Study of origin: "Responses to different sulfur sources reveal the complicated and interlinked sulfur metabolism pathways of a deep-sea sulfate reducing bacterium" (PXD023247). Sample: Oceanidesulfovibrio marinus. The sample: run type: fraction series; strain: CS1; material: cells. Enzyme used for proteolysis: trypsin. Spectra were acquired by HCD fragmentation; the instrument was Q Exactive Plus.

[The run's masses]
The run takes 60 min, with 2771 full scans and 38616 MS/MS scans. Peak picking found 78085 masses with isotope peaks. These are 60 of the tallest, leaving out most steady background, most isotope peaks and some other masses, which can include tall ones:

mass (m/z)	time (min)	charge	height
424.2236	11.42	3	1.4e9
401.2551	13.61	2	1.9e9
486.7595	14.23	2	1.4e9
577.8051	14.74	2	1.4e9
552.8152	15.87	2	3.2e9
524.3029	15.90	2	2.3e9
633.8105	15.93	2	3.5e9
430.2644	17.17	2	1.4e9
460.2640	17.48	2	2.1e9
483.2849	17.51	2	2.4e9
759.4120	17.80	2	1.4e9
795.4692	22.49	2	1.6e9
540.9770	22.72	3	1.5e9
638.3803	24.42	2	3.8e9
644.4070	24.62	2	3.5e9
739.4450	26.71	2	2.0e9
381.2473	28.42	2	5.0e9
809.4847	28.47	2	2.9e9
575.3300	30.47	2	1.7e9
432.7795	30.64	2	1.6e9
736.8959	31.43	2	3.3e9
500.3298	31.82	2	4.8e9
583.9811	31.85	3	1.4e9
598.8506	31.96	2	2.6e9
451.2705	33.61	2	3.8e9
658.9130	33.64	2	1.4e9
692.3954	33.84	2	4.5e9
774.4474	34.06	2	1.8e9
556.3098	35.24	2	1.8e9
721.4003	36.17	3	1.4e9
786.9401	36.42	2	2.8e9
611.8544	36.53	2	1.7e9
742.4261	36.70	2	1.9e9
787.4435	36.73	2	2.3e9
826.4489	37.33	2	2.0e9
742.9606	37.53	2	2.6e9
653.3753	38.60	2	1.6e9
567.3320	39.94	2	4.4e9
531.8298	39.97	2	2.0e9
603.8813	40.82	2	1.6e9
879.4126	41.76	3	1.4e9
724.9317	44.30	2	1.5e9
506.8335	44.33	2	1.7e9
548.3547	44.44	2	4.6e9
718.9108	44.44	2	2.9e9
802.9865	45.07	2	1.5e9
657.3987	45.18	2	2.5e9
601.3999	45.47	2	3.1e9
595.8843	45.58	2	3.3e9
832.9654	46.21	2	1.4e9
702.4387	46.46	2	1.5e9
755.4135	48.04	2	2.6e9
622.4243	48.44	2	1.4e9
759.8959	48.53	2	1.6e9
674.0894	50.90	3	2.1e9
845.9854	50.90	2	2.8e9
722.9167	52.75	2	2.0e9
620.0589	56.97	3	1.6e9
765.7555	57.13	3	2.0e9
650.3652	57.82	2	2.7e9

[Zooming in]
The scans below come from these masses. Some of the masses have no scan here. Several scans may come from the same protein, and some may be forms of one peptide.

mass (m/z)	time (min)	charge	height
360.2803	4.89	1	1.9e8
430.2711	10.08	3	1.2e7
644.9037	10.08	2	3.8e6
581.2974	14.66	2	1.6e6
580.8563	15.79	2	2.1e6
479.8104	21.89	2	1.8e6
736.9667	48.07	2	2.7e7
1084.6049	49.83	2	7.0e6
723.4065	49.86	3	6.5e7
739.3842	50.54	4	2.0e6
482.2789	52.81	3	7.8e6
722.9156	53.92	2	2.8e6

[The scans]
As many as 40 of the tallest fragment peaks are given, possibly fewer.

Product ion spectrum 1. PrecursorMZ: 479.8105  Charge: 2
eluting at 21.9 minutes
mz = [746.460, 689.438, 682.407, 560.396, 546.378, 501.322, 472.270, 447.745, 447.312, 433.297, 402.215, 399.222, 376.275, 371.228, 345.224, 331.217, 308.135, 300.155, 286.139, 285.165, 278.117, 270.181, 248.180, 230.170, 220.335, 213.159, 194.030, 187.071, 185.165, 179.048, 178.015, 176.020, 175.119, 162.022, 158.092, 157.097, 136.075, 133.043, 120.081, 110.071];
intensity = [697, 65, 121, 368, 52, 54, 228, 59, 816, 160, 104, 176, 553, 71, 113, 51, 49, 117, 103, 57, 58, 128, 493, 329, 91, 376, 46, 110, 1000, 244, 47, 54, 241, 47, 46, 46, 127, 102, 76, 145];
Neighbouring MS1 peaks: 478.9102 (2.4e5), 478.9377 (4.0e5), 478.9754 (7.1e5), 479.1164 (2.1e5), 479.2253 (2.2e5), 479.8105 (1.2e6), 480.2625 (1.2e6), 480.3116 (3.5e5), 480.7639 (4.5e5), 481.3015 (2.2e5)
Fragment annotation: 376.275 (y1 +K[TMT6plex]), 447.312 (y2 +A), 560.396 (y3 +I), 689.438 (y4 +E), 345.224 (y4^2+), 746.460 (y5 +G), 213.159 (b2 +LV), 270.181 (b3 +G), 399.222 (b4 +E), 185.165 (a2), 371.228 (a4), 157.097 (VG internal), 187.071 (GE internal), 286.139 (VGE internal), 300.155 (GEI internal), 230.170 (tag ion)
Likeliest peptide: LVGEIAK[TMT6plex], very strong

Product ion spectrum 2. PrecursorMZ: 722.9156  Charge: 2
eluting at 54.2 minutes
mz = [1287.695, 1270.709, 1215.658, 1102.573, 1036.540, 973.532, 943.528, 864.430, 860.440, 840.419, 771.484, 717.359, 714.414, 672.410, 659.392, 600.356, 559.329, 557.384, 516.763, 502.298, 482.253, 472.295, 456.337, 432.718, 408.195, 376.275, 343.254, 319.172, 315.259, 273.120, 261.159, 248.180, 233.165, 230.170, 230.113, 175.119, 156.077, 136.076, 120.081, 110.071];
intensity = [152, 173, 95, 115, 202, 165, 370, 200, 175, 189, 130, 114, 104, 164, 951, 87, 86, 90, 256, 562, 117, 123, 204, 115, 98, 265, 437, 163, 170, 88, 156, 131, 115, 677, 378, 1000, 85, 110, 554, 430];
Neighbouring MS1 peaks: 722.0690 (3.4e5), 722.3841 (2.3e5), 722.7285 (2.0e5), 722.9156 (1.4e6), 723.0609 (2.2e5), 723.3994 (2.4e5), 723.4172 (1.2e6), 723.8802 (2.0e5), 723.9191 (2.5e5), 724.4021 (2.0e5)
Fragment annotation: 175.119 (y1 +R), 502.298 (y4 +LVD), 973.532 (y9), 1102.573 (y10 +E), 343.254 (b1 +[TMT6plex]-L), 472.295 (b2 +E), 559.329 (b3 +S), 672.410 (b4 +L), 771.484 (b5 +V), 943.528 (b7 +GD), 1270.709 (b10 +LVD), 273.120 (y2-NH3), 315.259 (a1), 230.170 (tag ion)
Likeliest peptide: [TMT6plex]-LESLVGDLVDR, very strong

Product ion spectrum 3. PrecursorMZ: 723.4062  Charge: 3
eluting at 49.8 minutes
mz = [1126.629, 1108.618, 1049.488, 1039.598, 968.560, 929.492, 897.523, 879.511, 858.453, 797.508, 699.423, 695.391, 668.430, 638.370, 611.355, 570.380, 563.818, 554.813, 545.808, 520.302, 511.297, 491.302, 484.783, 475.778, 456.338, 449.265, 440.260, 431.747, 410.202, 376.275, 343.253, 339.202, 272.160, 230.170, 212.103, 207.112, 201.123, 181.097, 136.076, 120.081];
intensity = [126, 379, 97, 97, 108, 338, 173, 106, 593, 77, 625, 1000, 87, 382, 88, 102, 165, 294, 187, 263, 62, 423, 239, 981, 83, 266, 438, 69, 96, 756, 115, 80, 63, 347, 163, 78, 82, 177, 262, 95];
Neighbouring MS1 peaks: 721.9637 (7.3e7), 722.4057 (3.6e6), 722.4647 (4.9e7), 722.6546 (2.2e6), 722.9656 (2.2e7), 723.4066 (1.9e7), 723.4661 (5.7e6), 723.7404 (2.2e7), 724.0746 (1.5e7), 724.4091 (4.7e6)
Fragment annotation: 376.275 (y1 +K[TMT6plex]), 491.302 (y2 +D), 638.370 (y3 +F), 695.391 (y4 +G), 858.453 (y5 +Y), 929.492 (y6 +A), 343.253 (b1 +[TMT6plex]-I), 456.338 (b2 +I), 570.380 (b3 +N), 699.423 (b4 +E), 897.523 (b6 +PT), 968.560 (b7 +A), 1039.598 (b8 +A), 1126.629 (b9 +S), 879.511 (b6-H2O), 1108.618 (b9-H2O), 201.123 (SL internal), 272.160 (ASL internal), 120.081 (imm F), 136.076 (imm Y), 230.170 (tag ion)
Likeliest peptide: [TMT6plex]-IINEPTAASLAYGFDK[TMT6plex], very strong

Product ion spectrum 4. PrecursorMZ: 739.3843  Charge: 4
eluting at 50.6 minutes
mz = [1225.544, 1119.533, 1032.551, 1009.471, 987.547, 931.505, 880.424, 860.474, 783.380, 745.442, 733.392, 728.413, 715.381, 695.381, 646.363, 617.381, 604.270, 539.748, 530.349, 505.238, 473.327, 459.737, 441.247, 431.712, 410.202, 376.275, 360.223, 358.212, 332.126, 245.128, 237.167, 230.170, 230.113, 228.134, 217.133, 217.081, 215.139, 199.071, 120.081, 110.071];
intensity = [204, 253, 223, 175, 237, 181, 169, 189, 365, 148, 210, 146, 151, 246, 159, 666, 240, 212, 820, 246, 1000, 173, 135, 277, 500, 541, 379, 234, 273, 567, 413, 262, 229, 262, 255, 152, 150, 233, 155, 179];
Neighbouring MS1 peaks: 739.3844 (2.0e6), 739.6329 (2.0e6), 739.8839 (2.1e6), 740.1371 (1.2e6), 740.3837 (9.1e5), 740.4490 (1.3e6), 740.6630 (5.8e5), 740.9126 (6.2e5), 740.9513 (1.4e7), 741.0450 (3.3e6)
Fragment annotation: 376.275 (y1 +K[TMT6plex]), 473.327 (y2 +P), 237.167 (y2^2+), 530.349 (y3 +G), 617.381 (y4 +S), 745.442 (y5 +Q), 860.474 (y6 +D), 931.505 (y7 +A), 1032.551 (y8 +T), 695.381 (y11^2+ +PFI), 646.363 (b4), 733.392 (b5 +S), 880.424 (b6 +M[Oxidation]), 1009.471 (b7 +E), 1225.544 (b9 +SE), 728.413 (y5-NH3), 715.381 (b5-H2O), 199.071 (ES-H2O internal), 215.139 (IT internal), 217.081 (ES internal), 217.133 (PF-CO internal), 228.134 (IN internal), 245.128 (PF internal), 358.212 (LPF internal), 120.081 (imm F), 230.170 (tag ion)
Likeliest peptide: [TMT6plex]-ELSSSM[Oxidation]ESEINLPFITADQSGPK[TMT6plex], very strong

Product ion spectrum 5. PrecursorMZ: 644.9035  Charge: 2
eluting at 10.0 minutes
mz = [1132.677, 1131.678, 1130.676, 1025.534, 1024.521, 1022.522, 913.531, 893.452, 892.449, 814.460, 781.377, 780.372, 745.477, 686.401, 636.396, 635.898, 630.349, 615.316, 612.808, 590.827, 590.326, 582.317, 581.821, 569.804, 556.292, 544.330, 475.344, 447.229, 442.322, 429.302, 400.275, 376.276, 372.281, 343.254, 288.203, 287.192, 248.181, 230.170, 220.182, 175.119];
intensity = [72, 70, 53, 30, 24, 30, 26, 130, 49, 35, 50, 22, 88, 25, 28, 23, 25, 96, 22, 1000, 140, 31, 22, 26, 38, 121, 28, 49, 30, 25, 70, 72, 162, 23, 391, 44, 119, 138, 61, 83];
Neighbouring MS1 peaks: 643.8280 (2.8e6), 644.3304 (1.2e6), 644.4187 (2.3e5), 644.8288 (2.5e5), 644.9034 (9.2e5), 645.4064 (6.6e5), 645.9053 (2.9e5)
Fragment annotation: 376.276 (y1 +K[TMT6plex]), 475.344 (y2 +V), 745.477 (y5 +AAQ), 429.302 (b2 +K[TMT6plex]A), 544.330 (b3 +D), 686.401 (b5 +AA), 814.460 (b6 +Q), 913.531 (b7 +V), 635.898 (precursor-H2O^2+), 636.396 (precursor-NH3^2+), 230.170 (tag ion)
Likeliest peptide: K[TMT6plex]ADAAQVK[TMT6plex], moderate

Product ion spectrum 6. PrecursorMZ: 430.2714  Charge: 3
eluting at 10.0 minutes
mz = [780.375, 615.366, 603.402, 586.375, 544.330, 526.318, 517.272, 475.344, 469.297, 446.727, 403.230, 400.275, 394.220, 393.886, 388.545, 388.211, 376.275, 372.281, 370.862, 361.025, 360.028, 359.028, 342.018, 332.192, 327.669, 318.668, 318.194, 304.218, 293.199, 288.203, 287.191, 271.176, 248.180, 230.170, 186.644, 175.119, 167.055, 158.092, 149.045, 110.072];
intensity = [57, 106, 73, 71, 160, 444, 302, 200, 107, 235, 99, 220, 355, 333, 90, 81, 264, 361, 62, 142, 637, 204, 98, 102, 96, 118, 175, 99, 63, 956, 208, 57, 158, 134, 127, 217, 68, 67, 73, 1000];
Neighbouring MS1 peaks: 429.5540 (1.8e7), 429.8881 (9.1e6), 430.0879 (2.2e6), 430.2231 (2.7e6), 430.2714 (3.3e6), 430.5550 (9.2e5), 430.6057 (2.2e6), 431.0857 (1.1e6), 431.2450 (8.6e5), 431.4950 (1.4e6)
Fragment annotation: 376.275 (y1 +K[TMT6plex]), 475.344 (y2 +V), 603.402 (y3 +Q), 544.330 (b3 +K[TMT6plex]AD), 615.366 (b4 +A), 586.375 (y3-NH3), 526.318 (b3-H2O), 230.170 (tag ion)
Likeliest peptide: K[TMT6plex]ADAAQVK[TMT6plex], moderate; else [TMT6plex]-KADAAQVK[TMT6plex], very weak
The site of the modification is ambiguous.

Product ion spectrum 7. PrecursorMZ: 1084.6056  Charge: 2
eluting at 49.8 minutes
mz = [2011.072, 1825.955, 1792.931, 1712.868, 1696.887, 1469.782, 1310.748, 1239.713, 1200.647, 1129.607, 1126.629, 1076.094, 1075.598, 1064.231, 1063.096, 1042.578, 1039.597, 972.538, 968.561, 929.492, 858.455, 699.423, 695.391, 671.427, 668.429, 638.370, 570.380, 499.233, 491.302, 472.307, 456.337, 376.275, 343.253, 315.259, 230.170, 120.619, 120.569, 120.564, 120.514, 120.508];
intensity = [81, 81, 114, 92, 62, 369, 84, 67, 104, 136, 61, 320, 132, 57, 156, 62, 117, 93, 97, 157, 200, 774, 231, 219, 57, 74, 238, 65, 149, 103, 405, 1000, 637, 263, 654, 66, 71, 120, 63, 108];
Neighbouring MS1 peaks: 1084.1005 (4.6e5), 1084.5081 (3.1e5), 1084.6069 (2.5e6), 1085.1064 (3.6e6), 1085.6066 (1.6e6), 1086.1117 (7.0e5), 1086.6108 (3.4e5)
The same neutral mass as scan 3, at another charge and at about the same time. Shared peaks include that scan's b8, b9, y1, y2, y3, y4, y5 and y6.
Fragment annotation: 376.275 (y1 +K[TMT6plex]), 491.302 (y2 +D), 638.370 (y3 +F), 695.391 (y4 +G), 858.455 (y5 +Y), 929.492 (y6 +A), 1042.578 (y7 +L), 1129.607 (y8 +S), 1200.647 (y9 +A), 1469.782 (y12 +PTA), 1712.868 (y14 +NE), 1825.955 (y15 +I), 343.253 (b1 +[TMT6plex]-I), 456.337 (b2 +I), 570.380 (b3 +N), 699.423 (b4 +E), 968.561 (b7 +PTA), 1039.597 (b8 +A), 1126.629 (b9 +S), 1239.713 (b10 +L), 1310.748 (b11 +A), 1792.931 (b15), 315.259 (a1), 671.427 (a4), 1075.598 (precursor-H2O^2+), 1076.094 (precursor-NH3^2+), 230.170 (tag ion)
Likeliest peptide: [TMT6plex]-IINEPTAASLAYGFDK[TMT6plex], very strong

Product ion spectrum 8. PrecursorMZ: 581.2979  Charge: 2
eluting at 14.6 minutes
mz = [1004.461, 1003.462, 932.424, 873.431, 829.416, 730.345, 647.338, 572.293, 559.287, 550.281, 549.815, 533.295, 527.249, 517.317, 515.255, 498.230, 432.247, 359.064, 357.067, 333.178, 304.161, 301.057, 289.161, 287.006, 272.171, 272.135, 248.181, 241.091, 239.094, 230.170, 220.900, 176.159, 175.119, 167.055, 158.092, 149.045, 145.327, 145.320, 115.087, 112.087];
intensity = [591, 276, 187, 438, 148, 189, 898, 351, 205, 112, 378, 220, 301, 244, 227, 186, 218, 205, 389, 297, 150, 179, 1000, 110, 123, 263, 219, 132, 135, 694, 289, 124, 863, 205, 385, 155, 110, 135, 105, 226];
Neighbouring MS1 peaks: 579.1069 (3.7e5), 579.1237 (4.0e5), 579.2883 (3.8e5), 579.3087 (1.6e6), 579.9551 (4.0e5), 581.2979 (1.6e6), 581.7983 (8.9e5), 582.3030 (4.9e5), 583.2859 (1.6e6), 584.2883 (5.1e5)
Fragment annotation: 175.119 (y1 +R), 289.161 (y3 +GG), 515.255 (y5 +PE), 730.345 (y7 +TN), 829.416 (y8 +V), 333.178 (b1 +[TMT6plex]-C), 432.247 (b2 +V), 533.295 (b3 +T), 647.338 (b4 +N), 873.431 (b6 +PE), 158.092 (y1-NH3), 272.135 (y3-NH3), 498.230 (y5-NH3), 572.293 (precursor-H2O^2+), 112.087 (imm R-NH3), 230.170 (tag ion)
Likeliest peptide: [TMT6plex]-CVTNPEGGR, very strong

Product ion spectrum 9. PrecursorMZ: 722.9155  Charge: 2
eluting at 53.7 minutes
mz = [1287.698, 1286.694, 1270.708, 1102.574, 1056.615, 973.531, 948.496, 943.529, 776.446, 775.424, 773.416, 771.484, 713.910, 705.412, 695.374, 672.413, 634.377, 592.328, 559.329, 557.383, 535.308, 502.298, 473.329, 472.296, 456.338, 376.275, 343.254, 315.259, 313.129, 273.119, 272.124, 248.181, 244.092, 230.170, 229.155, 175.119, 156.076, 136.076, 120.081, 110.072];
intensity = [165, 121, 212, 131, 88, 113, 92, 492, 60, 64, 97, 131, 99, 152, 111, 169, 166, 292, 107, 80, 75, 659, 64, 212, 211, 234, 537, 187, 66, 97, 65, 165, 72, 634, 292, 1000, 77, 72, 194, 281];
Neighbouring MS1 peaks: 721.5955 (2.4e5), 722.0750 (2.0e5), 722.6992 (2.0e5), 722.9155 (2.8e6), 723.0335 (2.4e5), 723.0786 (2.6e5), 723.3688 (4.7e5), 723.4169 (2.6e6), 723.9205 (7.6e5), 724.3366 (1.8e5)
The same precursor as scan 2. Shared peaks include that scan's b4, b5, b7, b10, y1, y4, y9 and y10.
Fragment annotation: 175.119 (y1 +R), 502.298 (y4 +LVD), 773.416 (y7 +VGD), 973.531 (y9 +SL), 1102.574 (y10 +E), 343.254 (b1 +[TMT6plex]-L), 472.296 (b2 +E), 559.329 (b3 +S), 672.413 (b4 +L), 771.484 (b5 +V), 943.529 (b7 +GD), 1056.615 (b8 +L), 1270.708 (b10 +VD), 273.119 (y2-NH3), 315.259 (a1), 713.910 (precursor-H2O^2+), 272.124 (VGD internal), 230.170 (tag ion)
Likeliest peptide: [TMT6plex]-LESLVGDLVDR, very strong

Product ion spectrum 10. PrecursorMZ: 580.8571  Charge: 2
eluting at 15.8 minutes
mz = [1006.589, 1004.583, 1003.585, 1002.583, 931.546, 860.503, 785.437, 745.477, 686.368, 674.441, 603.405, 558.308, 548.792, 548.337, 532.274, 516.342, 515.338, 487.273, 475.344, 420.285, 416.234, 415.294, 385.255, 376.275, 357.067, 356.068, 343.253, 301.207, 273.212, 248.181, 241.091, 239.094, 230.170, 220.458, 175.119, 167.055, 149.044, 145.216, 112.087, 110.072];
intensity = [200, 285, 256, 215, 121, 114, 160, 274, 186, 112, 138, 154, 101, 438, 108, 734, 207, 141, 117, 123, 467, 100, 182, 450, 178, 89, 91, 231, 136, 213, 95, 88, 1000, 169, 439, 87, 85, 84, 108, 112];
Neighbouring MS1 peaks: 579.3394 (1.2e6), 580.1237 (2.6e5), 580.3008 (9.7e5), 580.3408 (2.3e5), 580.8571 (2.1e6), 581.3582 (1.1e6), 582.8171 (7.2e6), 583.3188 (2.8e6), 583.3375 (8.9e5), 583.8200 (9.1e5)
Fragment annotation: 376.275 (y1 +K[TMT6plex]), 475.344 (y2 +V), 603.405 (y3 +Q), 674.441 (y4 +A), 745.477 (y5 +A), 860.503 (y6 +D), 301.207 (b1 +[TMT6plex]-A), 416.234 (b2 +D), 487.273 (b3 +A), 558.308 (b4 +A), 686.368 (b5 +Q), 785.437 (b6 +V), 273.212 (a1), 230.170 (tag ion)
Likeliest peptide: [TMT6plex]-ADAAQVK[TMT6plex], very strong

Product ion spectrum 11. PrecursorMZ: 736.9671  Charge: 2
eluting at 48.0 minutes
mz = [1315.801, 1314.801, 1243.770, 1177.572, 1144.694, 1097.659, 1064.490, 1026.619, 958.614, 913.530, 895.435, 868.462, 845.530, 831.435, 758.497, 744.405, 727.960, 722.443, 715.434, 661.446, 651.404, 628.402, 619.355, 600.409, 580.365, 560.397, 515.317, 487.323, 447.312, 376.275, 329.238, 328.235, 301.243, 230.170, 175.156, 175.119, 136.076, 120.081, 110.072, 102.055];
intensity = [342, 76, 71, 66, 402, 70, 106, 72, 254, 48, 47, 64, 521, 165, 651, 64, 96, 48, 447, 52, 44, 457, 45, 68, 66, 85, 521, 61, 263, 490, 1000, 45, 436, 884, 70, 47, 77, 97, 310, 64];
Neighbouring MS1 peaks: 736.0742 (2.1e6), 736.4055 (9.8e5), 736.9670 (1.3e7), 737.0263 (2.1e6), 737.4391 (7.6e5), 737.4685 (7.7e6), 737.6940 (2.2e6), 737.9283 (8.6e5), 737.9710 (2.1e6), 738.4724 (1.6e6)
Fragment annotation: 376.275 (y1 +K[TMT6plex]), 447.312 (y2 +A), 560.397 (y3 +I), 845.530 (y6 +VGE), 958.614 (y7 +L), 515.317 (b2 +[TMT6plex]-ER), 628.402 (b3 +L), 913.530 (b6 +VGE), 1026.619 (b7 +I), 1097.659 (b8 +A), 487.323 (a2), 600.409 (a3), 727.960 (precursor-H2O^2+), 102.055 (imm E), 230.170 (tag ion)
Likeliest peptide: [TMT6plex]-ERLVGEIAK[TMT6plex], weak

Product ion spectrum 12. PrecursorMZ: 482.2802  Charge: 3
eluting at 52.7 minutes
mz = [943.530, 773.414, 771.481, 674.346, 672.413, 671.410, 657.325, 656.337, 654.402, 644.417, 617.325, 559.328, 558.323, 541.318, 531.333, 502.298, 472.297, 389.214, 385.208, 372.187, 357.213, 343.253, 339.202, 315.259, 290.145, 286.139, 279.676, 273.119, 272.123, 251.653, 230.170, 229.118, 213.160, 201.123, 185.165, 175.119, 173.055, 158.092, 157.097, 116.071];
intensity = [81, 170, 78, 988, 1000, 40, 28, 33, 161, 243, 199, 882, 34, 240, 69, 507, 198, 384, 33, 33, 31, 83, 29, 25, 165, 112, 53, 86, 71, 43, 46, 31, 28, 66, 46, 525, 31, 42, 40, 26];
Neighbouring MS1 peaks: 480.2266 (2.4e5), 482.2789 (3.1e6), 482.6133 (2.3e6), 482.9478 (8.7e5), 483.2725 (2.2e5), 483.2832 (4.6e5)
Same neutral mass as scan 2, in a different charge state. The peaks in common include scan 2's b1, b2, b3, b4, b5, b7, y1 and y4.
Fragment annotation: 175.119 (y1 +R), 290.145 (y2 +D), 389.214 (y3 +V), 502.298 (y4 +L), 251.653 (y4^2+), 617.325 (y5 +D), 674.346 (y6 +G), 773.414 (y7 +V), 343.253 (b1 +[TMT6plex]-L), 472.297 (b2 +E), 559.328 (b3 +S), 672.413 (b4 +L), 771.481 (b5 +V), 943.530 (b7 +GD), 158.092 (y1-NH3), 273.119 (y2-NH3), 372.187 (y3-NH3), 656.337 (y6-H2O), 657.325 (y6-NH3), 541.318 (b3-H2O), 654.402 (b4-H2O), 315.259 (a1), 531.333 (a3), 644.417 (a4), 157.097 (VG internal), 173.055 (GD internal), 185.165 (LV-CO internal), 201.123 (SL internal), 213.160 (LV internal), 229.118 (DL internal), 272.123 (VGD internal), 286.139 (GDL internal), 357.213 (SLVG internal), 385.208 (LVGD internal), 230.170 (tag ion)
Likeliest peptide: [TMT6plex]-LESLVGDLVDR, very strong

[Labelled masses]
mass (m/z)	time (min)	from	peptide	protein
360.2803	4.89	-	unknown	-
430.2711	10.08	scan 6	K[TMT6plex]ADAAQVK[TMT6plex] (site uncertain)	dnaK
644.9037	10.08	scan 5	K[TMT6plex]ADAAQVK[TMT6plex] (uncertain)	dnaK, if the peptide is right
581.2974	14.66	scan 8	[TMT6plex]-CVTNPEGGR	dnaK
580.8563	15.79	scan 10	[TMT6plex]-ADAAQVK[TMT6plex]	dnaK
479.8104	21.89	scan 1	LVGEIAK[TMT6plex]	dnaK
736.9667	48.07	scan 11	[TMT6plex]-ERLVGEIAK[TMT6plex] (only a guess)	dnaK, if the peptide is right
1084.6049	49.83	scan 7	[TMT6plex]-IINEPTAASLAYGFDK[TMT6plex]	dnaK
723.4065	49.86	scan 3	[TMT6plex]-IINEPTAASLAYGFDK[TMT6plex]	dnaK
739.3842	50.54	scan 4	[TMT6plex]-ELSSSM[Oxidation]ESEINLPFITADQSGPK[TMT6plex]	dnaK
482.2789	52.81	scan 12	[TMT6plex]-LESLVGDLVDR	dnaK
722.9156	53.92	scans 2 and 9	[TMT6plex]-LESLVGDLVDR	dnaK

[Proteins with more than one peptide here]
- Scans 1, 2, 3, 4, 6, 7, 8, 9, 10 and 12: 7 peptides of Chaperone protein DnaK (dnaK, A0A6P1ZEN0). These scans cover residues 26-34, 48-54, 75-82, 167-182, 266-288 and 299-309 of its 638 residues. Scans 5 and 11 may belong here too.